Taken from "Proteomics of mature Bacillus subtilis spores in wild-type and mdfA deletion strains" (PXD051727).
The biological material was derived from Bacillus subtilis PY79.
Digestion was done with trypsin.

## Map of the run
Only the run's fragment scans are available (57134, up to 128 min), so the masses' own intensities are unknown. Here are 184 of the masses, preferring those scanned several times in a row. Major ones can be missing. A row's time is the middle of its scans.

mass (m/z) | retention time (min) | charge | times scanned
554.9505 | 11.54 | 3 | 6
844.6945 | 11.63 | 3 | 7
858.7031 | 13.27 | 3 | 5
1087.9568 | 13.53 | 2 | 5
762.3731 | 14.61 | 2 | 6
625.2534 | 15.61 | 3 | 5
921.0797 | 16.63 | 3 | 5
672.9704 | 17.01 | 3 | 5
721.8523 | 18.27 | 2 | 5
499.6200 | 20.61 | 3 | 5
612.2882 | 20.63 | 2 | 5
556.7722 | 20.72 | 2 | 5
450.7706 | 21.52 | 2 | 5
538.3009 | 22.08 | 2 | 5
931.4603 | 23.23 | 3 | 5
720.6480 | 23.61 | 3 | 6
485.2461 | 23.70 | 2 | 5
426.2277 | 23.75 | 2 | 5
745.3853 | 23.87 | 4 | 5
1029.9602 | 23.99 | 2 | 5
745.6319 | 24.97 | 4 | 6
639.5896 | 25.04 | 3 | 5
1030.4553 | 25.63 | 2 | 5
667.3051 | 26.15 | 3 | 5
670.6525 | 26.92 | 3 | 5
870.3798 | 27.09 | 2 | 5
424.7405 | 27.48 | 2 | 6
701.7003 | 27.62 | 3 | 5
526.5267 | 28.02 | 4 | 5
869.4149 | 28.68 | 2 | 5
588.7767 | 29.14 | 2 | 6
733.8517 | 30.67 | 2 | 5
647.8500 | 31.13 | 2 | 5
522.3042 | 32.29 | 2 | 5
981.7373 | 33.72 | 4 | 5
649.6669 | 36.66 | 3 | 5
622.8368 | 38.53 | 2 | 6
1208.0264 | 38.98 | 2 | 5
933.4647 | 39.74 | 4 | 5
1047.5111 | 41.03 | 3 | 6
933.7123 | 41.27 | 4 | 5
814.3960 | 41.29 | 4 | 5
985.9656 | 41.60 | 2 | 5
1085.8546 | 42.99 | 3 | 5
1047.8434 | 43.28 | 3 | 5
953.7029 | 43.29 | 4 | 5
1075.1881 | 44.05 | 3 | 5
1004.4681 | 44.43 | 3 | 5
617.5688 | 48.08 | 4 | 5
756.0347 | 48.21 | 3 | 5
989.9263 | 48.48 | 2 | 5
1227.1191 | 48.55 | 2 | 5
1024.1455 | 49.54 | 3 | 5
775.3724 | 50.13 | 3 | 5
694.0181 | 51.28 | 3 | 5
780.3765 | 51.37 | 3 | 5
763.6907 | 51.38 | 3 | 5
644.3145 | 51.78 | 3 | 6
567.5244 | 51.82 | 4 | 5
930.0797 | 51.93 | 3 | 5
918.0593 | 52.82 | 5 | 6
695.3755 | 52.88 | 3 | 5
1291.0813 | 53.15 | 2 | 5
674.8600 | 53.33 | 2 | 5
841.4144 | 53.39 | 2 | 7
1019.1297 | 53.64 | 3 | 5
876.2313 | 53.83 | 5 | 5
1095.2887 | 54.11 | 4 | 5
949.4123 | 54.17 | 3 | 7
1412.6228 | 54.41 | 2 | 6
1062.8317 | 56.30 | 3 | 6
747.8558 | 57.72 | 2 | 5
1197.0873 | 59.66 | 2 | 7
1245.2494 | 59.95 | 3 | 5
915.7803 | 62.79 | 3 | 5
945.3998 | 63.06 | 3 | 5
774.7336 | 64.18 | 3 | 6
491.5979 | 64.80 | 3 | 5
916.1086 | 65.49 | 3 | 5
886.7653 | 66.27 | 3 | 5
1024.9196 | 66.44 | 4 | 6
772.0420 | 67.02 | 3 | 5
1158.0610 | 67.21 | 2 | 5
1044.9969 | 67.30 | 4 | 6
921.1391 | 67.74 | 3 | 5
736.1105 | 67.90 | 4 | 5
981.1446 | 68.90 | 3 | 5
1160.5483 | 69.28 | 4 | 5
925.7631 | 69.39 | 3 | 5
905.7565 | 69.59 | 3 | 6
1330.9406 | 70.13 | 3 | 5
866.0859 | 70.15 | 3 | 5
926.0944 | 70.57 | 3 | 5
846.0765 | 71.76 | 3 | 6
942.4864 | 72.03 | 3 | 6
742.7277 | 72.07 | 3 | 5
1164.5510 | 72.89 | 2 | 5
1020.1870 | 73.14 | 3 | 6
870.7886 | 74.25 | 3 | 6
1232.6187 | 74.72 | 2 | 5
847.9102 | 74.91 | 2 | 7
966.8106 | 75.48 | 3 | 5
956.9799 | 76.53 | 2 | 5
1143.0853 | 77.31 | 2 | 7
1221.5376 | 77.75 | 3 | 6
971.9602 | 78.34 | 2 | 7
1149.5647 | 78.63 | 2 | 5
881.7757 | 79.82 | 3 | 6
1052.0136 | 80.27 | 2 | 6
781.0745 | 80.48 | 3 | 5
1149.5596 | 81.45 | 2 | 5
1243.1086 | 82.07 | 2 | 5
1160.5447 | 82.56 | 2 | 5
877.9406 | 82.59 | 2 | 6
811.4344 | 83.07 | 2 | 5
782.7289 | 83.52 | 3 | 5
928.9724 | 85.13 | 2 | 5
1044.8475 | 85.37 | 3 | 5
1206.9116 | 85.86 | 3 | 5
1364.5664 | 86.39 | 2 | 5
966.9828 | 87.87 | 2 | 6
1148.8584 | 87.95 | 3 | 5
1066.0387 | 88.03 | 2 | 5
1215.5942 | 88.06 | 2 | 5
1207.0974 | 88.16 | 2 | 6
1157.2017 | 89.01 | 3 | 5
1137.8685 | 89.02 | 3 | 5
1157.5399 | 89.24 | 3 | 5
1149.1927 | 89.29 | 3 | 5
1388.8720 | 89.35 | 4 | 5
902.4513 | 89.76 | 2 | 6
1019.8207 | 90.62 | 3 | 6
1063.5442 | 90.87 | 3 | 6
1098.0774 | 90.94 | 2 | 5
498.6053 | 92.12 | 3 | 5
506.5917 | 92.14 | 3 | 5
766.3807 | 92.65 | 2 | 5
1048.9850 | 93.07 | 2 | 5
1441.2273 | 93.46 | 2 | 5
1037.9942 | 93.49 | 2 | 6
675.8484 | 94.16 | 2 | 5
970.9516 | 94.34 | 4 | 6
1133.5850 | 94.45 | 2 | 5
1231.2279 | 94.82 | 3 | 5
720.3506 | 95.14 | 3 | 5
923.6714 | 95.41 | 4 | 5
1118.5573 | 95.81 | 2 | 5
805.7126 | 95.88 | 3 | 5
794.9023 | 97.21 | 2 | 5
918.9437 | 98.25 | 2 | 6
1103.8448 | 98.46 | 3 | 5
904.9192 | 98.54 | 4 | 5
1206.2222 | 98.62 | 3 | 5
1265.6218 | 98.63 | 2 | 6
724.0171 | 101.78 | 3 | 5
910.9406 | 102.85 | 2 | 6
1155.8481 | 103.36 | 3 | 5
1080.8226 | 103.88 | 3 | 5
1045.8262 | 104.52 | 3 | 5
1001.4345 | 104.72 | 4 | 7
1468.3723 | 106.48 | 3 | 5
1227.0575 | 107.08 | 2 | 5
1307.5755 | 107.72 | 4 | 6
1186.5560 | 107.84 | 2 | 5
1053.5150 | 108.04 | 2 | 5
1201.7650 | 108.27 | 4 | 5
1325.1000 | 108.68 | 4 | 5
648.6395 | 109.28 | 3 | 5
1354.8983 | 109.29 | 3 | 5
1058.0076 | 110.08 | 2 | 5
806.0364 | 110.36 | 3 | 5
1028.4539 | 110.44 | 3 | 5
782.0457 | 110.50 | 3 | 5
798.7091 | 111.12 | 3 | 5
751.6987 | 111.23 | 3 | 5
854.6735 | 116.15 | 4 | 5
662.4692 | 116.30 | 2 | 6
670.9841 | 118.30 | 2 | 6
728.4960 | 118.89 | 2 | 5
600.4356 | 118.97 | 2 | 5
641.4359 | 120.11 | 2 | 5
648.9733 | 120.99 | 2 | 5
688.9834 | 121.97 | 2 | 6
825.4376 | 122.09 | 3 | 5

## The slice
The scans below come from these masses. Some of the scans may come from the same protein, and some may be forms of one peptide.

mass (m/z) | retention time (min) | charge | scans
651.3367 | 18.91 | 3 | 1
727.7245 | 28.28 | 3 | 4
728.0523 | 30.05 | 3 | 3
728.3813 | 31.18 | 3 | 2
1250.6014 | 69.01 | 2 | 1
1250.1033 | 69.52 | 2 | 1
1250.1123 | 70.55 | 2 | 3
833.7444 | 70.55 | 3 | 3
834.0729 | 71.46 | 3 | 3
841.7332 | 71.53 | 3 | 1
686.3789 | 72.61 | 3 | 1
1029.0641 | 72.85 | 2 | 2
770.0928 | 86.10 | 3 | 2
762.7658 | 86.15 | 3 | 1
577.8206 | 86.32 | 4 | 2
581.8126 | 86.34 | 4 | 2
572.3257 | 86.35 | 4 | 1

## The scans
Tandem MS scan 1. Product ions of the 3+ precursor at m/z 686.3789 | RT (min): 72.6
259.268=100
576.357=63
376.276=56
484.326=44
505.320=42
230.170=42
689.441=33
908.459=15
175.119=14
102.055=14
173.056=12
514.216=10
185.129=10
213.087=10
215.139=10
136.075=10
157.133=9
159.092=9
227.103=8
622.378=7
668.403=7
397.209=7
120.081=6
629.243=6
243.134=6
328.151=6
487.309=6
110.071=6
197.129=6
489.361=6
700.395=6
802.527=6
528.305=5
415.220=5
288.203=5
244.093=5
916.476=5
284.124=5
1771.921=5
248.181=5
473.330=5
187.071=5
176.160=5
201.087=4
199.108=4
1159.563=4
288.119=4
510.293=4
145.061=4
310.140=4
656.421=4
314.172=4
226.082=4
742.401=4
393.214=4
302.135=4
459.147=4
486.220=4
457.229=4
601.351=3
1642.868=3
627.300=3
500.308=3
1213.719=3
Peptide call: LAETLVDPETGEILAEK[TMT6plex], 0.99
Protein: DNA-directed RNA polymerase subunit beta (rpoB, P37870)
Explained peaks:
- 102.055: imm E
- 157.133: a2
- 185.129: b2
- 230.170: whole tag
- 284.124: AET-H2O internal
- 288.119: ETG internal
- 302.135: AET internal
- 310.140: PET-H2O internal
- 314.172: b3
- 328.151: PET internal
- 376.276: y1
- 397.209: b4-H2O
- 415.220: b4
- 487.309: y2-H2O
- 500.308: a5
- 505.320: y2
- 510.293: b5-H2O
- 514.216: PETGE internal
- 528.305: b5
- 576.357: y3
- 627.300: PETGEI internal
- 689.441: y4
- 742.401: b7
- 802.527: y5

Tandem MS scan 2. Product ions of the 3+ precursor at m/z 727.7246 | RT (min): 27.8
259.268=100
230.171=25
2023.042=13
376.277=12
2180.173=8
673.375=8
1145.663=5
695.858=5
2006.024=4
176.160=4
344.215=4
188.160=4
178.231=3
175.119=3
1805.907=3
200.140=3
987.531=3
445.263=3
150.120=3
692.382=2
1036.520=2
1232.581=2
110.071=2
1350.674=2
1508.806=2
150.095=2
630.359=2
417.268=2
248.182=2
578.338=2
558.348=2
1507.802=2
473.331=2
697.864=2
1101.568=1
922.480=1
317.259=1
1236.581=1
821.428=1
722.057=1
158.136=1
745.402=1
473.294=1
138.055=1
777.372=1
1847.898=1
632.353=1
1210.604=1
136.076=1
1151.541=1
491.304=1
Peptide call: [TMT6plex]-NTLDK[TMT6plex]DNTENSDK[TMT6plex], 0.99
Protein: DNA-directed RNA polymerase subunit beta (rpoB, P37870)
Explained peaks:
- 230.171: whole tag
- 344.215: b1
- 376.277: y1
- 417.268: a2
- 445.263: b2
- 473.294: y2-H2O
- 491.304: y2
- 558.348: b3
- 578.338: y3
- 630.359: b7++
- 673.375: b4
- 692.382: y4
- 722.057: precursor-NH3+++
- 745.402: b9++
- 821.428: y5
- 922.480: y6
- 1036.520: y7
- 1145.663: b6
- 1151.541: y8
- 1508.806: y9
- 1805.907: b12

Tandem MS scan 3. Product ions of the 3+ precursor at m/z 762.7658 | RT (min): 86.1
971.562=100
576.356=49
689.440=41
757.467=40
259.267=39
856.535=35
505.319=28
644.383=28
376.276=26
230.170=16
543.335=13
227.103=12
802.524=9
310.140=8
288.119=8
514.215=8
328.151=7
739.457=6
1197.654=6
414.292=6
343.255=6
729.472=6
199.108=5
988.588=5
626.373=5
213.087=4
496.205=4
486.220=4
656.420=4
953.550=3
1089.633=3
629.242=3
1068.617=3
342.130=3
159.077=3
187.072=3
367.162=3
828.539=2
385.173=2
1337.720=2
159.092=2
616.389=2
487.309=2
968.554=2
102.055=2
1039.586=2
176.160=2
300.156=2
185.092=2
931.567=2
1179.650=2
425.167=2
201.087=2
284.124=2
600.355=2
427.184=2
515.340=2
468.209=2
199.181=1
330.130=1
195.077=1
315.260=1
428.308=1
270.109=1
Against scan 1, this peptide measures about 229.16 Da heavier. Shared peaks include scan 1's y1, y2, y3, y4 and y5. Shifted by that mass: that scan's b2 to 414.292, b3 to 543.335, b4 to 644.383, b5 to 757.467, b7 to 971.562.
Peptide call: [TMT6plex]-LAETLVDPETGEILAEK[TMT6plex], 0.99
Protein: DNA-directed RNA polymerase subunit beta (rpoB, P37870)
Explained peaks:
- 102.055: imm E
- 159.077: TG internal
- 185.092: DP-CO internal
- 187.072: GE internal
- 199.108: PE-CO internal
- 201.087: AE internal
- 213.087: DP internal
- 227.103: PE internal
- 230.170: whole tag
- 270.109: ETG-H2O internal
- 288.119: ETG internal
- 300.156: GEI internal
- 310.140: PET-H2O internal
- 315.260: a1
- 328.151: PET internal
- 342.130: DPE internal
- 343.255: b1
- 376.276: y1
- 385.173: PETG internal
- 414.292: b2
- 487.309: y2-H2O
- 505.319: y2
- 514.215: PETGE internal
- 515.340: a3
- 543.335: b3
- 576.356: y3
- 616.389: a4
- 626.373: b4-H2O
- 644.383: b4
- 689.440: y4
- 729.472: a5
- 739.457: b5-H2O
- 757.467: b5
- 802.524: y5
- 828.539: a6
- 856.535: b6
- 931.567: y6
- 953.550: b7-H2O
- 971.562: b7
- 988.588: y7
- 1068.617: b8
- 1089.633: y8
- 1179.650: b9-H2O
- 1197.654: b9
- 1337.720: b11-H2O

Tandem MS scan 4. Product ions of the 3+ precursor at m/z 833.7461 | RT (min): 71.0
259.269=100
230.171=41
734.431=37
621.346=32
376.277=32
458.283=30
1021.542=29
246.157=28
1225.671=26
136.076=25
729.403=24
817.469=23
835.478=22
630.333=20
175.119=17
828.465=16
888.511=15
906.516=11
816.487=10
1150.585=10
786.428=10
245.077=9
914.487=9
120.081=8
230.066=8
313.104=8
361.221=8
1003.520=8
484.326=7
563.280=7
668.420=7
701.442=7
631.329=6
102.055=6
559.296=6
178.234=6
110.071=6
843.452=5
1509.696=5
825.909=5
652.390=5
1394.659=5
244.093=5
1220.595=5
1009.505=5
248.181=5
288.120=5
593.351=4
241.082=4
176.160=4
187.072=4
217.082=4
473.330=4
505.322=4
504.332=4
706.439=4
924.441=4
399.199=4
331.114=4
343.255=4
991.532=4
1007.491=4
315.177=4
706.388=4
Peptide call: [TMT6plex]-IDYLTADEEDNYVVAQANAR, 0.99
Protein: DNA-directed RNA polymerase subunit beta (rpoB, P37870)
Explained peaks:
- 102.055: imm E
- 136.076: imm Y
- 175.119: y1
- 187.072: AD internal
- 217.082: DE-CO internal
- 230.171: whole tag
- 245.077: DE internal
- 246.157: y2
- 288.120: TAD internal
- 343.255: b1
- 458.283: b2
- 559.296: y5
- 593.351: a3
- 621.346: b3
- 630.333: y6
- 706.439: a4
- 729.403: y7
- 734.431: b4
- 817.469: b5-H2O
- 828.465: y8
- 835.478: b5
- 888.511: b6-H2O
- 906.516: b6
- 991.532: y9
- 1021.542: b7
- 1150.585: b8
- 1220.595: y11
- 1394.659: b10

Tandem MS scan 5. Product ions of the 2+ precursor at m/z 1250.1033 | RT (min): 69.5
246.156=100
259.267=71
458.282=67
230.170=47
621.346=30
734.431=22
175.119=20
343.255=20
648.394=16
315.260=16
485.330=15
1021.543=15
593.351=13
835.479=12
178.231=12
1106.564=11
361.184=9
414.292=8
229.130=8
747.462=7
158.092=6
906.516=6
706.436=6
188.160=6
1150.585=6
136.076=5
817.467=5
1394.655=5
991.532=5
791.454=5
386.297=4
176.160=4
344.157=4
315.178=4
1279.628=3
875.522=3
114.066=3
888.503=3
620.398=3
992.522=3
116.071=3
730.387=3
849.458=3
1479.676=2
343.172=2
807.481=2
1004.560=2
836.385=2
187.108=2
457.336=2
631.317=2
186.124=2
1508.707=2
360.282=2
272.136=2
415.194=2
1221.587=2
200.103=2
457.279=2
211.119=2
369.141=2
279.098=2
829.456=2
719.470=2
Same neutral mass as scan 4, in a different charge state. Shared peaks include scan 4's b5, b6, b7, b8, b10, y1, y2 and y9.
Peptide call: [TMT6plex]-IDYLTADEEDNYVVAQANAR, 0.90
Protein: DNA-directed RNA polymerase subunit beta (rpoB, P37870)
Explained peaks:
- 136.076: imm Y
- 158.092: y1-NH3
- 175.119: y1
- 200.103: AQ internal
- 229.130: y2-NH3
- 230.170: whole tag
- 246.156: y2
- 279.098: DY internal
- 315.260: a1
- 343.172: y3-NH3
- 343.255: b1
- 458.282: b2
- 593.351: a3
- 621.346: b3
- 706.436: a4
- 734.431: b4
- 807.481: a5
- 817.467: b5-H2O
- 835.479: b5
- 888.503: b6-H2O
- 906.516: b6
- 991.532: y9
- 1021.543: b7
- 1150.585: b8
- 1279.628: b9
- 1394.655: b10
- 1508.707: b11

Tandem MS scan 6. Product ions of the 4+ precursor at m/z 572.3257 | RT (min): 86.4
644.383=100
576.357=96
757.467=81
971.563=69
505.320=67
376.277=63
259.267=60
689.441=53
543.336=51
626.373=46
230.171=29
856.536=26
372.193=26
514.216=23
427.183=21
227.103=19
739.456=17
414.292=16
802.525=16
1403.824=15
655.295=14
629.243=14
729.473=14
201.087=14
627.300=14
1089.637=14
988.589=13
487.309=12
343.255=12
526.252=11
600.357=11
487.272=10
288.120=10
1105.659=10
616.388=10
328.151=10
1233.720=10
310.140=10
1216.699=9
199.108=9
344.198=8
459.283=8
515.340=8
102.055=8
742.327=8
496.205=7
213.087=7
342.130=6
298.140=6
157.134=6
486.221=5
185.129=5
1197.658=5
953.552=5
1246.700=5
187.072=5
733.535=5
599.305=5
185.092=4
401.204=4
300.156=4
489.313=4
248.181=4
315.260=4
Same neutral mass as scan 3, at another charge and at about the same time. Recurring here: scan 3's b9, y1, y2, y3, y4, y5, y7 and y8.
Peptide call: [TMT6plex]-LAETLVDPETGEILAEK[TMT6plex], 0.99
Protein: DNA-directed RNA polymerase subunit beta (rpoB, P37870)
Explained peaks:
- 102.055: imm E
- 157.134: LA-CO internal
- 185.092: DP-CO internal
- 185.129: LA internal
- 187.072: GE internal
- 199.108: PE-CO internal
- 201.087: AE internal
- 213.087: DP internal
- 227.103: PE internal
- 230.171: whole tag
- 288.120: ETG internal
- 300.156: GEI internal
- 310.140: PET-H2O internal
- 315.260: a1
- 328.151: PET internal
- 342.130: DPE internal
- 343.255: b1
- 376.277: y1
- 401.204: TGEI internal
- 414.292: b2
- 487.309: y2-H2O
- 505.320: y2
- 514.216: PETGE internal
- 515.340: a3
- 543.336: b3
- 576.357: y3
- 616.388: a4
- 626.373: b4-H2O
- 627.300: PETGEI internal
- 644.383: b4
- 689.441: y4
- 729.473: a5
- 739.456: b5-H2O
- 757.467: b5
- 802.525: y5
- 856.536: b6
- 953.552: b7-H2O
- 971.563: b7
- 988.589: y7
- 1089.637: y8
- 1197.658: b9

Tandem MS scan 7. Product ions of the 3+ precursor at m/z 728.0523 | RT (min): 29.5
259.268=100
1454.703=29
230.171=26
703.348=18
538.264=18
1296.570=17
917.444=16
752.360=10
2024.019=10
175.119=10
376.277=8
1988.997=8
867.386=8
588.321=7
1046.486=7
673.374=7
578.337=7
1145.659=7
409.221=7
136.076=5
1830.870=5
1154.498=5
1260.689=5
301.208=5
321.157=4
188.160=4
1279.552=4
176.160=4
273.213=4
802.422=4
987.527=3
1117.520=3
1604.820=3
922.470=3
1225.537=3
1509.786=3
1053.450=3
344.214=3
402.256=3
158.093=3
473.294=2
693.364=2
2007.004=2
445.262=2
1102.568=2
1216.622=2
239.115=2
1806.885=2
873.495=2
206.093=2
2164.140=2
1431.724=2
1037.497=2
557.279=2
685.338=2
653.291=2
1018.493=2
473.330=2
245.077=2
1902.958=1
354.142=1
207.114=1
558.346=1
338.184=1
Relative to scan 2, this peptide measures about 0.98 Da heavier. The peaks in common include that scan's b1, b2, b3, b4, b6, y1, y3 and y6. Shifted by that mass: scan 2's b12 to 1806.885, y7 to 1037.497, y9 to 1509.786.
Peptide call: [TMT6plex]-NTLDK[TMT6plex]DN[Deamidated]TENSDK[TMT6plex], 0.80; or [TMT6plex]-NTLDK[TMT6plex]DNTEN[Deamidated]SDK[TMT6plex], 0.10
These differ only in where the modification sits.
Protein: DNA-directed RNA polymerase subunit beta (rpoB, P37870)
Explained peaks for the first candidate:
- 230.171: whole tag
- 338.184: y4-NH3++
- 344.214: b1
- 376.277: y1
- 445.262: b2
- 473.294: y2-H2O
- 558.346: b3
- 578.337: y3
- 673.374: b4
- 922.470: y6
- 1037.497: y7
- 1145.659: b6
- 1260.689: b7
- 1509.786: y9
- 1604.820: b10
- 1806.885: b12

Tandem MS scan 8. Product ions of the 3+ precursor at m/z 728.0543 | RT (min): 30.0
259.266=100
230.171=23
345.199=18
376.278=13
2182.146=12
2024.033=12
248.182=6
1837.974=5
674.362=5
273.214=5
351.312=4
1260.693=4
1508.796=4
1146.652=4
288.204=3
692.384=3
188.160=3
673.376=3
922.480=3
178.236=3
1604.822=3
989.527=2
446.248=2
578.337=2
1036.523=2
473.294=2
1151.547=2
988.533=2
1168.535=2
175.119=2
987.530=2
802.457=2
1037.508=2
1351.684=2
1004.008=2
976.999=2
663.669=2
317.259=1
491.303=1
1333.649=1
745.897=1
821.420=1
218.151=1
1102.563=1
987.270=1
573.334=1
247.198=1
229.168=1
Against scan 2, this peptide measures about 0.99 Da heavier. Shared peaks include that scan's y2, y3, y4, y5, y6, y7, y8 and y9. Shifted by that mass, divided by the ion's charge: scan 2's b1 to 345.199, b2 to 446.248, b4 to 674.362, b6 to 1146.652, b9++ to 745.897.
Peptide call: [TMT6plex]-N[Deamidated]TLDK[TMT6plex]DNTENSDK[TMT6plex], 0.99
Protein: DNA-directed RNA polymerase subunit beta (rpoB, P37870)
Explained peaks:
- 230.171: whole tag
- 345.199: b1
- 376.278: y1
- 446.248: b2
- 473.294: y2-H2O
- 491.303: y2
- 578.337: y3
- 674.362: b4
- 692.384: y4
- 745.897: b9++
- 821.420: y5
- 922.480: y6
- 1036.523: y7
- 1146.652: b6
- 1151.547: y8
- 1260.693: b7
- 1508.796: y9
- 1604.822: b10
- 1837.974: y12

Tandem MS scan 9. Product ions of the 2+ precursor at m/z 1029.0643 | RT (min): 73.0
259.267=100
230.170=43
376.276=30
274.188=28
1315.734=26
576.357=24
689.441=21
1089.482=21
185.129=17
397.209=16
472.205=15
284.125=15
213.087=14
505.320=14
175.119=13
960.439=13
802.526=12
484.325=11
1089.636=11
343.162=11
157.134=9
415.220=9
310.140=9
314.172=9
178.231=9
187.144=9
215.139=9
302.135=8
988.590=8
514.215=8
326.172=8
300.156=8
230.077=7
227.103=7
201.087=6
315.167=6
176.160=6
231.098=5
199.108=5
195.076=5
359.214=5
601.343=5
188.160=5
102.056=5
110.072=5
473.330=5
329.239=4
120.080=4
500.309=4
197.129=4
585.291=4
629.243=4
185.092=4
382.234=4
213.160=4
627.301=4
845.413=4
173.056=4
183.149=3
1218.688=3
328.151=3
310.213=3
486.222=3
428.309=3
Same neutral mass as scan 1, at another charge and at about the same time. Shared peaks include scan 1's b2, b3, b4, y1, y2, y3, y4 and y5.
Peptide call: LAETLVDPETGEILAEK[TMT6plex], 0.99
Protein: DNA-directed RNA polymerase subunit beta (rpoB, P37870)
Explained peaks:
- 102.056: imm E
- 157.134: a2
- 185.129: b2
- 230.170: whole tag
- 284.125: AET-H2O internal
- 300.156: GEI internal
- 302.135: AET internal
- 310.140: PET-H2O internal
- 314.172: b3
- 328.151: PET internal
- 376.276: y1
- 397.209: b4-H2O
- 415.220: b4
- 505.320: y2
- 514.215: PETGE internal
- 576.357: y3
- 627.301: PETGEI internal
- 689.441: y4
- 802.526: y5
- 988.590: y7
- 1089.636: y8
- 1218.688: y9
- 1315.734: y10

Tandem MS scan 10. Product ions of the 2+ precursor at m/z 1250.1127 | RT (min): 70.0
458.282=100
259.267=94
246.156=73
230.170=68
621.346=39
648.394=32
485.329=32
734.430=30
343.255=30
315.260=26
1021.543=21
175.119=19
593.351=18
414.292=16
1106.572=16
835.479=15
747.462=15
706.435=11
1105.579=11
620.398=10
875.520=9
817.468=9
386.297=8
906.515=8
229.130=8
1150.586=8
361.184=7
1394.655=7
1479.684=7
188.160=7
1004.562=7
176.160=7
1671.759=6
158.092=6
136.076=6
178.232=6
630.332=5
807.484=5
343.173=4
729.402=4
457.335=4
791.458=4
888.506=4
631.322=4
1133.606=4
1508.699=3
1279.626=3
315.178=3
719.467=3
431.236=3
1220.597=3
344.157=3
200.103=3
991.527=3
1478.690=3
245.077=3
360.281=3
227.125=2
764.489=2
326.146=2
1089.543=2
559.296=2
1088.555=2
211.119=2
The same neutral mass as scan 4, at another charge. Recurring here: that scan's b10, y1, y2, y5, y6, y7, y9 and y11.
Peptide call: [TMT6plex]-IDYLTADEEDNYVVAQANAR, 0.99
Protein: DNA-directed RNA polymerase subunit beta (rpoB, P37870)
Explained peaks:
- 136.076: imm Y
- 158.092: y1-NH3
- 175.119: y1
- 200.103: AQ internal
- 229.130: y2-NH3
- 230.170: whole tag
- 245.077: DE internal
- 246.156: y2
- 315.260: a1
- 343.173: y3-NH3
- 343.255: b1
- 431.236: y4
- 458.282: b2
- 559.296: y5
- 593.351: a3
- 621.346: b3
- 630.332: y6
- 706.435: a4
- 729.402: y7
- 734.430: b4
- 807.484: a5
- 817.468: b5-H2O
- 835.479: b5
- 888.506: b6-H2O
- 906.515: b6
- 991.527: y9
- 1021.543: b7
- 1088.555: y10-NH3
- 1105.579: y10
- 1150.586: b8
- 1220.597: y11
- 1279.626: b9
- 1394.655: b10
- 1478.690: y13
- 1508.699: b11
- 1671.759: b12

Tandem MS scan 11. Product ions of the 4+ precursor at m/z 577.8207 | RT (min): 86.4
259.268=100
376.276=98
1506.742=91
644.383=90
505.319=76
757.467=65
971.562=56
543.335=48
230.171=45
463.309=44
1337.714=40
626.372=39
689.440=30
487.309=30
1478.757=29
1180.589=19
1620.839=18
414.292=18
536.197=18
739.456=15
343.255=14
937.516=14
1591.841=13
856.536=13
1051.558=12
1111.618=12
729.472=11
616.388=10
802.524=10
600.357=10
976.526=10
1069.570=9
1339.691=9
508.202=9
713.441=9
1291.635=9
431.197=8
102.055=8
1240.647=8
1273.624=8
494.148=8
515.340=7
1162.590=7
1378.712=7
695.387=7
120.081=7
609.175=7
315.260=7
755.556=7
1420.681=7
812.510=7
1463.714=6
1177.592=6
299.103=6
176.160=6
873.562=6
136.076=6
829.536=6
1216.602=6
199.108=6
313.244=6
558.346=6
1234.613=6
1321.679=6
Relative to scan 3, the neutral mass is about 21.98 Da heavier. The peaks in common include that scan's b4, b5, b6, b7, y1, y2, y4 and y5.
Peptide call: [TMT6plex]-LAETLVDPETGEILAEK[TMT6plex], carrying a sodium ion in place of a proton (+21.982 Da) at an undetermined site, 0.90
Protein: DNA-directed RNA polymerase subunit beta (rpoB, P37870)
Explained peaks:
- 102.055: imm E
- 230.171: whole tag
- 315.260: a1
- 343.255: b1
- 376.276: y1
- 414.292: b2
- 487.309: y2-H2O
- 505.319: y2
- 515.340: a3
- 536.197: PE[Cation:Na]TGE internal
- 543.335: b3
- 558.346: y3-H2O
- 616.388: a4
- 626.372: b4-H2O
- 644.383: b4
- 689.440: y4
- 729.472: a5
- 739.456: b5-H2O
- 757.467: b5
- 802.524: y5
- 856.536: b6
- 971.562: b7
- 1337.714: y10
- 1478.757: a12
- 1506.742: b12

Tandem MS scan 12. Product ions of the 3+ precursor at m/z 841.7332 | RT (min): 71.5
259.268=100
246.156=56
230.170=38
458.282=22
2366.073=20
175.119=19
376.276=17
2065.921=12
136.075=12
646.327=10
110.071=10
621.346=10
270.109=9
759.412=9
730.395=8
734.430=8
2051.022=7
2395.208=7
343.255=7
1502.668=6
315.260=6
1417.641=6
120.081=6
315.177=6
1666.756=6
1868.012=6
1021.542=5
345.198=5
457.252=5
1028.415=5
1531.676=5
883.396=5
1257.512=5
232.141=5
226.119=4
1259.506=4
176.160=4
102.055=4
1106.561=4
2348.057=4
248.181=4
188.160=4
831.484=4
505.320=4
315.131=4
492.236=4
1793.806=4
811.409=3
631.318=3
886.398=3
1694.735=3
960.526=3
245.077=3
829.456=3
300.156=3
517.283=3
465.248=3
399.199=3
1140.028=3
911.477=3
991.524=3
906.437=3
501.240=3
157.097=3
Peptide call: [TMT6plex]-IDYLTADEEDNYVVAQANAR + an aluminium ion in place of three protons (+23.958 Da) (site open), 0.40
Protein: DNA-directed RNA polymerase subunit beta (rpoB, P37870), if the peptide is right
Explained peaks:
- 102.055: imm E
- 136.075: imm Y
- 175.119: y1
- 230.170: whole tag
- 246.156: y2
- 315.260: a1
- 343.255: b1
- 458.282: b2
- 621.346: b3
- 734.430: b4
- 1021.542: b7
- 2065.921: y18

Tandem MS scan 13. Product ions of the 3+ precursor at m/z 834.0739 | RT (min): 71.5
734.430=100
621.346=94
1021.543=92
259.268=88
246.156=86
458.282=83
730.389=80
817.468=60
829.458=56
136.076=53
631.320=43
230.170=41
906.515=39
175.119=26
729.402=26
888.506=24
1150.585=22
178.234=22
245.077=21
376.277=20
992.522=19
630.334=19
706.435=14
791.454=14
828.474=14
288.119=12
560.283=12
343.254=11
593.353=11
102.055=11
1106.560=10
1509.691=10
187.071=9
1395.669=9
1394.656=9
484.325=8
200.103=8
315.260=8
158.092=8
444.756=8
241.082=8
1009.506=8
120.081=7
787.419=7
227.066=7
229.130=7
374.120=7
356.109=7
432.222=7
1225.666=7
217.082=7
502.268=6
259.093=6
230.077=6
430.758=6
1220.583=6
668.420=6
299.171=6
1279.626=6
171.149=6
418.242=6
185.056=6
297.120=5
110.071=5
Against scan 4, this peptide measures about 0.98 Da heavier. The peaks in common include scan 4's b3, b4, b6, b7, b8, b10, y1 and y2. Moved by the same mass: that scan's y5 to 560.283, y6 to 631.320, y7 to 730.389, y8 to 829.458, y9 to 992.522.
Peptide call: [TMT6plex]-IDYLTADEEDNYVVAQAN[Deamidated]AR, 0.99
Protein: DNA-directed RNA polymerase subunit beta (rpoB, P37870)
Explained peaks:
- 102.055: imm E
- 136.076: imm Y
- 158.092: y1-NH3
- 175.119: y1
- 187.071: AD internal
- 200.103: AQ internal
- 217.082: DE-CO internal
- 227.066: DE-H2O internal
- 229.130: y2-NH3
- 230.077: DN internal
- 230.170: whole tag
- 241.082: EE-H2O internal
- 245.077: DE internal
- 246.156: y2
- 259.093: EE internal
- 288.119: TAD internal
- 299.171: VAQ internal
- 315.260: a1
- 343.254: b1
- 356.109: DEE-H2O internal
- 374.120: DEE internal
- 432.222: y4
- 458.282: b2
- 560.283: y5
- 593.353: a3
- 621.346: b3
- 631.320: y6
- 706.435: a4
- 730.389: y7
- 734.430: b4
- 817.468: b5-H2O
- 829.458: y8
- 888.506: b6-H2O
- 906.515: b6
- 992.522: y9
- 1021.543: b7
- 1106.560: y10
- 1150.585: b8
- 1279.626: b9
- 1394.656: b10
- 1395.669: b10 isotope

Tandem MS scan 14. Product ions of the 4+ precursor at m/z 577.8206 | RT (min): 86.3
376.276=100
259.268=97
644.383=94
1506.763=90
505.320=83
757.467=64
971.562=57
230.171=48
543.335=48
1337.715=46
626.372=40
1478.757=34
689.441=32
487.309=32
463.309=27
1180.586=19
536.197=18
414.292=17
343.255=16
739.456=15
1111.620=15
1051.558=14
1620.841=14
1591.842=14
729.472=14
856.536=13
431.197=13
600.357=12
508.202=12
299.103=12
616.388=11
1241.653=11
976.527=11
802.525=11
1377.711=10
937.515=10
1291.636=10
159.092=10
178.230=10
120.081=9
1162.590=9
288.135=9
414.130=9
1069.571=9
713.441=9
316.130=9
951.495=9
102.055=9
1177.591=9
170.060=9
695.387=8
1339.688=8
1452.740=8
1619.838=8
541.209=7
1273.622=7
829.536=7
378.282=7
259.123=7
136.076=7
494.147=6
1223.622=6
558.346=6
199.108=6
Same precursor as scan 11 and at about the same time. A modification may sit on another residue here, which would move the fragments between the two sites. The peaks in common include that scan's b6, b7, b12, y1, y2, y4, y5 and y10.
Peptide call: [TMT6plex]-LAETLVDPETGEILAEK[TMT6plex] and a sodium ion in place of a proton (+21.982 Da), position not fixed by the fragments, 0.90
Protein: DNA-directed RNA polymerase subunit beta (rpoB, P37870)
Explained peaks:
- 102.055: imm E
- 230.171: whole tag
- 343.255: b1
- 376.276: y1
- 414.292: b2
- 487.309: y2-H2O
- 505.320: y2
- 536.197: PETGE[Cation:Na] internal
- 543.335: b3
- 558.346: y3-H2O
- 616.388: a4
- 626.372: b4-H2O
- 644.383: b4
- 689.441: y4
- 729.472: a5
- 739.456: b5-H2O
- 757.467: b5
- 802.525: y5
- 856.536: b6
- 971.562: b7
- 1111.620: y8
- 1337.715: y10
- 1452.740: y11
- 1478.757: a12
- 1506.763: b12
- 1591.842: a13
- 1619.838: b13
- 1620.841: b13 isotope

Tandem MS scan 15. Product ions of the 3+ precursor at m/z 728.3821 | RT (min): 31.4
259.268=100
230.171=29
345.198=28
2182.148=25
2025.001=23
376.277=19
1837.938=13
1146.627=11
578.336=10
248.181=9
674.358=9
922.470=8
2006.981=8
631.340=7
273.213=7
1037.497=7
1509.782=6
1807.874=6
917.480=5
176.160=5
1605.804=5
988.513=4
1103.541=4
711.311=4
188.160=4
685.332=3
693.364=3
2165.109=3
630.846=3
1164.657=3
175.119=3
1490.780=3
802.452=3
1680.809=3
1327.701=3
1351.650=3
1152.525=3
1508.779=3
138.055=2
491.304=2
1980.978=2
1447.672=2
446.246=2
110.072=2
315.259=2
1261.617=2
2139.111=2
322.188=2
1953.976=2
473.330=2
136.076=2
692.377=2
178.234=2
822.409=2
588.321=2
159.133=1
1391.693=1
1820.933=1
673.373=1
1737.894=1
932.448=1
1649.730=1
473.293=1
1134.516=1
Compared with scan 8, the neutral mass is about 0.98 Da heavier. Recurring here: scan 8's b1, b2, b4, y1, y2 and y3. Shifted by that mass: scan 8's b10 to 1605.804, y4 to 693.364, y5 to 822.409, y7 to 1037.497, y8 to 1152.525.
Peptide call: [TMT6plex]-N[Deamidated]TLDK[TMT6plex]DNTEN[Deamidated]SDK[TMT6plex], 0.85; or [TMT6plex]-N[Deamidated]TLDK[TMT6plex]DN[Deamidated]TENSDK[TMT6plex], 0.10
These differ only in where the modification sits.
Protein: DNA-directed RNA polymerase subunit beta (rpoB, P37870)
Explained peaks for the first candidate:
- 230.171: whole tag
- 345.198: b1
- 376.277: y1
- 446.246: b2
- 473.293: y2-H2O
- 491.304: y2
- 578.336: y3
- 588.321: DK[TMT6plex]D internal
- 630.846: b7++
- 674.358: b4
- 693.364: y4
- 822.409: y5
- 1037.497: y7
- 1134.516: y8-H2O
- 1152.525: y8
- 1490.780: b9
- 1509.782: y9
- 1605.804: b10
- 1737.894: y11
- 1807.874: b12
- 1820.933: y12-H2O

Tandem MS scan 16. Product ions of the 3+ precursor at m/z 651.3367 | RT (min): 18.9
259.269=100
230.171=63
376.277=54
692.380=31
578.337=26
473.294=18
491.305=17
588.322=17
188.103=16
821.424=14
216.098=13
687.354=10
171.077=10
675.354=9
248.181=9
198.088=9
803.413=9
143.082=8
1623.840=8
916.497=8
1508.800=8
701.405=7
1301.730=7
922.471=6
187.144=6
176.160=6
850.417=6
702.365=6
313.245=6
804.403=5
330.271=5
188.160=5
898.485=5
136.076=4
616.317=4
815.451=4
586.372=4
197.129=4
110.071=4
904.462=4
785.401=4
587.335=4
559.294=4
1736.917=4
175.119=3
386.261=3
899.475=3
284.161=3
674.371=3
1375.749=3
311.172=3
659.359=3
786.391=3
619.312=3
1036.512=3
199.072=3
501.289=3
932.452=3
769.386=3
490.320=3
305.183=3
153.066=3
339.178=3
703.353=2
Against scan 2, the neutral mass is about 229.16 Da lighter. Recurring here: that scan's y1, y2, y3, y4, y5, y6, y7 and y9. Moved by the same mass: that scan's b2 to 216.098, b6 to 916.497.
Peptide call: NTLDK[TMT6plex]DNTENSDK[TMT6plex], 0.99
Protein: DNA-directed RNA polymerase subunit beta (rpoB, P37870)
Explained peaks:
- 188.103: a2
- 198.088: b2-H2O
- 199.072: b2-NH3
- 216.098: b2
- 230.171: whole tag
- 311.172: b3-H2O
- 376.277: y1
- 473.294: y2-H2O
- 491.305: y2
- 578.337: y3
- 587.335: K[TMT6plex]DN internal
- 588.322: DK[TMT6plex]D internal
- 674.371: y4-H2O
- 675.354: y4-NH3
- 692.380: y4
- 701.405: LDK[TMT6plex]D internal
- 702.365: DK[TMT6plex]DN internal
- 803.413: y5-H2O
- 804.403: y5-NH3
- 821.424: y5
- 898.485: b6-H2O
- 899.475: b6-NH3
- 904.462: y6-H2O
- 916.497: b6
- 922.471: y6
- 1036.512: y7
- 1508.800: y9
- 1623.840: y10
- 1736.917: y11

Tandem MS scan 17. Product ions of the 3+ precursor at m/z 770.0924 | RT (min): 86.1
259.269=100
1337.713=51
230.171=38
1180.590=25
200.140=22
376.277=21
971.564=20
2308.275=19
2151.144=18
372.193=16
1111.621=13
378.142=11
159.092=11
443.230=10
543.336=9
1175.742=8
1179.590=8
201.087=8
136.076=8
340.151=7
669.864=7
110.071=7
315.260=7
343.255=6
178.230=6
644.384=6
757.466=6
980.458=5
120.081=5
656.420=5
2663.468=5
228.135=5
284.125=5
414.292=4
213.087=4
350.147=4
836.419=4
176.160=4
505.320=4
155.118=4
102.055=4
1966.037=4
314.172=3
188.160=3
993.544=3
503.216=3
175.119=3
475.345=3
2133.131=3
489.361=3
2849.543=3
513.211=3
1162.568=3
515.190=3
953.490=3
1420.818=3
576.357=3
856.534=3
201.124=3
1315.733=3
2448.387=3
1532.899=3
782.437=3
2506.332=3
Same neutral mass as scan 11, at another charge and at about the same time. A modification may sit on another residue here, which would move the fragments between the two sites. Shared peaks include scan 11's b3, b4, b5, b6, b7, y1, y2 and y10.
Peptide call: [TMT6plex]-LAETLVDPETGEILAEK[TMT6plex] and a sodium ion in place of a proton (+21.982 Da), position not fixed by the fragments, 0.90
Protein: DNA-directed RNA polymerase subunit beta (rpoB, P37870)
Explained peaks:
- 102.055: imm E
- 230.171: whole tag
- 314.172: LAE internal
- 315.260: a1
- 343.255: b1
- 376.277: y1
- 414.292: b2
- 505.320: y2
- 543.336: b3
- 576.357: y3
- 644.384: b4
- 757.466: b5
- 856.534: b6
- 971.564: b7
- 993.544: y7-NH3
- 1111.621: y8
- 1337.713: y10
- 1966.037: y16
- 2308.275: precursor

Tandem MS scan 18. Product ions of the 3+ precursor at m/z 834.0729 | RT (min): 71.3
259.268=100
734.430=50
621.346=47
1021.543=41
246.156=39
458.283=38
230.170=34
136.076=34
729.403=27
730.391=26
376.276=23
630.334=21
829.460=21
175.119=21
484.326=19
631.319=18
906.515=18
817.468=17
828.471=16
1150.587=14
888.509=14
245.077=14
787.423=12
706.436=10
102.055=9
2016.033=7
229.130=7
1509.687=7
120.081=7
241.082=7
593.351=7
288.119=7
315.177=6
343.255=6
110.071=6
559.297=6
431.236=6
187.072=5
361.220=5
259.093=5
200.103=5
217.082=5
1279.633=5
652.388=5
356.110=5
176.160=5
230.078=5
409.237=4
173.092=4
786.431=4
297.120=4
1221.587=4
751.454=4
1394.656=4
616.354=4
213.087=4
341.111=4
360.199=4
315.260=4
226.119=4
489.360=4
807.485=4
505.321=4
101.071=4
Same precursor as scan 13 and at about the same time. A modification may sit on another residue here, which would move the fragments between the two sites. Shared peaks include that scan's b4, b6, b7, b8, b9, b10, y1 and y2.
Peptide call: [TMT6plex]-IDYLTADEEDN[Deamidated]YVVAQANAR, 0.98
Protein: DNA-directed RNA polymerase subunit beta (rpoB, P37870)
Explained peaks:
- 101.071: imm Q
- 102.055: imm E
- 136.076: imm Y
- 173.092: TA internal
- 175.119: y1
- 187.072: AD internal
- 200.103: AQ internal
- 217.082: DE-CO internal
- 229.130: y2-NH3
- 230.170: whole tag
- 241.082: EE-H2O internal
- 245.077: DE internal
- 246.156: y2
- 259.093: EE internal
- 288.119: TAD internal
- 315.260: a1
- 343.255: b1
- 360.199: y3
- 431.236: y4
- 458.283: b2
- 559.297: y5
- 593.351: a3
- 621.346: b3
- 630.334: y6
- 706.436: a4
- 729.403: y7
- 734.430: b4
- 817.468: b5-H2O
- 828.471: y8
- 888.509: b6-H2O
- 906.515: b6
- 1021.543: b7
- 1150.587: b8
- 1221.587: y11
- 1279.633: b9
- 1394.656: b10
- 1509.687: b11

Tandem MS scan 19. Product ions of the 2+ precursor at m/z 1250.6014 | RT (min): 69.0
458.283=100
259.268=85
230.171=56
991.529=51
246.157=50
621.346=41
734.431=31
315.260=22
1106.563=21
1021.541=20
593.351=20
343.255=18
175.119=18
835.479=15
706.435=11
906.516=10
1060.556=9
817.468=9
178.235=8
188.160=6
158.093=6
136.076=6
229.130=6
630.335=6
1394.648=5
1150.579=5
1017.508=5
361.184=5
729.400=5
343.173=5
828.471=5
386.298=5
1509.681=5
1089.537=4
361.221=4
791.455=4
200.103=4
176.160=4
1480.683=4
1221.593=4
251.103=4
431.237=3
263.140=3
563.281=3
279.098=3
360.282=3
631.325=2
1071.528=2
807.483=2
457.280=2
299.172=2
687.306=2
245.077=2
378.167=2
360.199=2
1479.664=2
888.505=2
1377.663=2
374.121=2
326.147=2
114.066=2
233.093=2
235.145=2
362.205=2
The same neutral mass as scan 18, in a different charge state, but 2 min earlier. Recurring here: that scan's y1, y2, y3, y4, y6, y7, y8 and y11.
Peptide call: [TMT6plex]-IDYLTADEEDN[Deamidated]YVVAQANAR, 0.99
Protein: DNA-directed RNA polymerase subunit beta (rpoB, P37870)
Explained peaks:
- 136.076: imm Y
- 158.093: y1-NH3
- 175.119: y1
- 200.103: AQ internal
- 229.130: y2-NH3
- 230.171: whole tag
- 235.145: YV-CO internal
- 245.077: DE internal
- 246.157: y2
- 251.103: DY-CO internal
- 263.140: YV internal
- 279.098: DY internal
- 299.172: VAQ internal
- 315.260: a1
- 343.173: y3-NH3
- 343.255: b1
- 360.199: y3
- 362.205: YVV internal
- 374.121: DEE internal
- 378.167: N[Deamidated]YV internal
- 431.237: y4
- 458.283: b2
- 593.351: a3
- 621.346: b3
- 630.335: y6
- 706.435: a4
- 729.400: y7
- 734.431: b4
- 807.483: a5
- 817.468: b5-H2O
- 828.471: y8
- 835.479: b5
- 888.505: b6-H2O
- 906.516: b6
- 991.529: y9
- 1021.541: b7
- 1089.537: y10-NH3
- 1106.563: y10
- 1150.579: b8
- 1221.593: y11
- 1394.648: b10
- 1479.664: y13
- 1509.681: b11

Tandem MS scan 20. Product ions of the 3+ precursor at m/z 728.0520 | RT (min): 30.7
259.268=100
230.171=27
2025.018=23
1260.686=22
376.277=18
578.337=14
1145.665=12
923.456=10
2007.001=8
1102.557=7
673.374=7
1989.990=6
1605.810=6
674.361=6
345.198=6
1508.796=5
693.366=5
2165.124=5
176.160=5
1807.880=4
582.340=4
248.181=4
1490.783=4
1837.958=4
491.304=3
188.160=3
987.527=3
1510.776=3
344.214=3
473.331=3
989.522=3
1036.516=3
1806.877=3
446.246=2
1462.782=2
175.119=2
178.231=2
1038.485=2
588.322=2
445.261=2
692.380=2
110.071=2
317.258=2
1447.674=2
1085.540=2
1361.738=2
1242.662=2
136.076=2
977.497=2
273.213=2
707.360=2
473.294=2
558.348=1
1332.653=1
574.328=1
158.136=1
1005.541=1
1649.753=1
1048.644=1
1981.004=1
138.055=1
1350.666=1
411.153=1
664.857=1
The same precursor as scan 8. A modification may sit on another residue here, which would move the fragments between the two sites. Shared peaks include that scan's b7, y1, y2, y3 and y4.
Peptide call: [TMT6plex]-NTLDK[TMT6plex]DN[Deamidated]TENSDK[TMT6plex], 0.80; or [TMT6plex]-N[Deamidated]TLDK[TMT6plex]DNTENSDK[TMT6plex], 0.15
These differ only in where the modification sits.
Protein: DNA-directed RNA polymerase subunit beta (rpoB, P37870)
Explained peaks for the first candidate:
- 230.171: whole tag
- 344.214: b1
- 376.277: y1
- 445.261: b2
- 473.294: y2-H2O
- 491.304: y2
- 558.348: b3
- 578.337: y3
- 588.322: DK[TMT6plex]D internal
- 673.374: b4
- 692.380: y4
- 1145.665: b6
- 1260.686: b7
- 1361.738: b8
- 1462.782: a9
- 1490.783: b9
- 1806.877: b12
- 1807.880: b12 isotope

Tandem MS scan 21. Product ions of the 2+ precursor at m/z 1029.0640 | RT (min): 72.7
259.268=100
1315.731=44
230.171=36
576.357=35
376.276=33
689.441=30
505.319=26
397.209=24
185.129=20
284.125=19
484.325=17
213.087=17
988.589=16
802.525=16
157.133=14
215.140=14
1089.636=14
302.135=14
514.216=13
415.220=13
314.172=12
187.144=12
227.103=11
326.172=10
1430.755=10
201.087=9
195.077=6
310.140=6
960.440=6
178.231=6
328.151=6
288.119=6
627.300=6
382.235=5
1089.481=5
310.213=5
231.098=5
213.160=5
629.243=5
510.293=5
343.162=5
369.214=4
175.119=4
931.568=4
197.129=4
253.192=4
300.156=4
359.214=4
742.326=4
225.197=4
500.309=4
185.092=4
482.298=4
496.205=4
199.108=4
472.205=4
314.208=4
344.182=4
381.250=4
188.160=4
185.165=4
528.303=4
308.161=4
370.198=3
The same precursor as scan 9 and at about the same time. Recurring here: that scan's y1, y2, y3, y4, y5, y7, y8 and y10.
Peptide call: LAETLVDPETGEILAEK[TMT6plex], 0.99
Protein: DNA-directed RNA polymerase subunit beta (rpoB, P37870)
Explained peaks:
- 157.133: a2
- 185.092: DP-CO internal
- 185.129: b2
- 185.165: LV-CO internal
- 187.144: TL-CO internal
- 197.129: TL-H2O internal
- 199.108: PE-CO internal
- 201.087: AE internal
- 213.087: DP internal
- 213.160: LV internal
- 215.140: TL internal
- 227.103: PE internal
- 230.171: whole tag
- 231.098: ET internal
- 284.125: AET-H2O internal
- 288.119: ETG internal
- 300.156: GEI internal
- 302.135: AET internal
- 310.140: PET-H2O internal
- 314.172: b3
- 314.208: TLV internal
- 326.172: ETL-H2O internal
- 328.151: PET internal
- 344.182: ETL internal
- 376.276: y1
- 397.209: b4-H2O
- 415.220: b4
- 500.309: a5
- 505.319: y2
- 510.293: b5-H2O
- 514.216: PETGE internal
- 528.303: b5
- 576.357: y3
- 627.300: PETGEI internal
- 689.441: y4
- 802.525: y5
- 931.568: y6
- 988.589: y7
- 1089.636: y8
- 1315.731: y10
- 1430.755: y11

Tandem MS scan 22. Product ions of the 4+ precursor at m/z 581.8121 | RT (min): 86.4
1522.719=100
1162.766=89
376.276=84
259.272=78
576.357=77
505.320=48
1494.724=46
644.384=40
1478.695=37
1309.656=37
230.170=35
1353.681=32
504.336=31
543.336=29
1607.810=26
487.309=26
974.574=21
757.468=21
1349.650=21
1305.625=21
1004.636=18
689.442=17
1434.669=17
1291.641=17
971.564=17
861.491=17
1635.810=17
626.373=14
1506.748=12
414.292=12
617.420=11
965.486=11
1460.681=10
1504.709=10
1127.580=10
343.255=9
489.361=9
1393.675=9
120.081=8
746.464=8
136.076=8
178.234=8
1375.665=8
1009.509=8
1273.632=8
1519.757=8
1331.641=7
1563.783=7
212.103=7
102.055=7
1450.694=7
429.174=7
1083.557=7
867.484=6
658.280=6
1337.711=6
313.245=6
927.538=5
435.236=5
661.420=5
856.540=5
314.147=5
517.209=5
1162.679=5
Compared with scan 3, this peptide measures about 37.94 Da heavier. Shared peaks include scan 3's b4, b5, b6, b7, y1, y2, y3 and y4.
Peptide call: [TMT6plex]-LAETLVDPETGEILAEK[TMT6plex] and a calcium ion in place of two protons (+37.947 Da), position not fixed by the fragments, 0.90
Protein: DNA-directed RNA polymerase subunit beta (rpoB, P37870)
Explained peaks:
- 102.055: imm E
- 230.170: whole tag
- 343.255: b1
- 376.276: y1
- 414.292: b2
- 487.309: y2-H2O
- 505.320: y2
- 543.336: b3
- 576.357: y3
- 626.373: b4-H2O
- 644.384: b4
- 689.442: y4
- 757.468: b5
- 856.540: b6
- 971.564: b7
- 1353.681: y10
- 1375.665: b11-H2O
- 1393.675: b11
- 1450.694: y11-H2O
- 1494.724: a12
- 1504.709: b12-H2O
- 1522.719: b12
- 1607.810: a13
- 1635.810: b13

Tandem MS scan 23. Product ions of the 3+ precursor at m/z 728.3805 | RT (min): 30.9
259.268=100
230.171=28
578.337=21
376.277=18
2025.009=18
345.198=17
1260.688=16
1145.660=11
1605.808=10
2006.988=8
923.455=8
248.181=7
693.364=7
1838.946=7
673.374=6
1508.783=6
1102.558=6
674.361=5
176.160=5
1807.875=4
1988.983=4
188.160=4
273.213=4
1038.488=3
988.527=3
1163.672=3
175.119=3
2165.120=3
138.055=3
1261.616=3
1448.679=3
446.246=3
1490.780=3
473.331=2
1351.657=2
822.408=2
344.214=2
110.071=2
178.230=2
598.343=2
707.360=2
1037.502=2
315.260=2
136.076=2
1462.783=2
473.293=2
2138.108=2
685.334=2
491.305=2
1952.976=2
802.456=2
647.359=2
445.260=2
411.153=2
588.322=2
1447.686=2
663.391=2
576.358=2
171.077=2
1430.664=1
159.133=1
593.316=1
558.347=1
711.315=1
The same precursor as scan 15. A modification may sit on another residue here, which would move the fragments between the two sites. Shared peaks include scan 15's b9, b10, b12, y1, y2, y3, y4 and y5.
Peptide call: [TMT6plex]-NTLDK[TMT6plex]DN[Deamidated]TEN[Deamidated]SDK[TMT6plex], 0.98
Protein: DNA-directed RNA polymerase subunit beta (rpoB, P37870)
Explained peaks:
- 230.171: whole tag
- 344.214: b1
- 376.277: y1
- 445.260: b2
- 473.293: y2-H2O
- 491.305: y2
- 558.347: b3
- 578.337: y3
- 588.322: DK[TMT6plex]D internal
- 673.374: b4
- 693.364: y4
- 822.408: y5
- 923.455: y6
- 1038.488: y7
- 1145.660: b6
- 1260.688: b7
- 1462.783: a9
- 1490.780: b9
- 1605.808: b10
- 1807.875: b12

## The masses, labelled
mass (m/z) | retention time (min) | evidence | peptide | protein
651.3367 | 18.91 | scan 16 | NTLDK[TMT6plex]DNTENSDK[TMT6plex] | rpoB
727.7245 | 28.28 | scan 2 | [TMT6plex]-NTLDK[TMT6plex]DNTENSDK[TMT6plex] | rpoB
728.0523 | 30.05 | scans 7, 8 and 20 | [TMT6plex]-N[Deamidated]TLDK[TMT6plex]DNTENSDK[TMT6plex] | rpoB
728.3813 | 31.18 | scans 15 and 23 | [TMT6plex]-NTLDK[TMT6plex]DN[Deamidated]TEN[Deamidated]SDK[TMT6plex] | rpoB
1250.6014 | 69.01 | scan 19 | [TMT6plex]-IDYLTADEEDN[Deamidated]YVVAQANAR | rpoB
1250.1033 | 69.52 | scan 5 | [TMT6plex]-IDYLTADEEDNYVVAQANAR | rpoB
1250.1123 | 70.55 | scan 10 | [TMT6plex]-IDYLTADEEDNYVVAQANAR | rpoB
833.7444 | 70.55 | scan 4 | [TMT6plex]-IDYLTADEEDNYVVAQANAR | rpoB
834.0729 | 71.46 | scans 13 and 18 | [TMT6plex]-IDYLTADEEDNYVVAQAN[Deamidated]AR | rpoB
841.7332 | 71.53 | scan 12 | [TMT6plex]-IDYLTADEEDNYVVAQANAR with an aluminium ion in place of three protons (+23.958 Da) (unlocalised) (only a guess) | rpoB, if the peptide is right
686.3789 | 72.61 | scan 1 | LAETLVDPETGEILAEK[TMT6plex] | rpoB
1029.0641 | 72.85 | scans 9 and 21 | LAETLVDPETGEILAEK[TMT6plex] | rpoB
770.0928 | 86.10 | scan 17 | [TMT6plex]-LAETLVDPETGEILAEK[TMT6plex] plus a sodium ion in place of a proton (+21.982 Da), site not determined | rpoB
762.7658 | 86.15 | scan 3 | [TMT6plex]-LAETLVDPETGEILAEK[TMT6plex] | rpoB
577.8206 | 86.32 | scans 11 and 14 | [TMT6plex]-LAETLVDPETGEILAEK[TMT6plex] + a sodium ion in place of a proton (+21.982 Da) (site open) | rpoB
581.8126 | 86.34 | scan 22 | [TMT6plex]-LAETLVDPETGEILAEK[TMT6plex] and a calcium ion in place of two protons (+37.947 Da), position not fixed by the fragments | rpoB
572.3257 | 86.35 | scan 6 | [TMT6plex]-LAETLVDPETGEILAEK[TMT6plex] | rpoB

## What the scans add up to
- Scans 1, 2, 3, 4, 5, 6, 7, 8, 9, 10, 11, 13, 14, 15, 16, 17, 18, 19, 20, 21, 22 and 23: 3 peptides of DNA-directed RNA polymerase subunit beta (rpoB, P37870). These scans cover residues 219-231, 290-306 and 561-580 of its 1193 residues. Scan 12 may belong here too.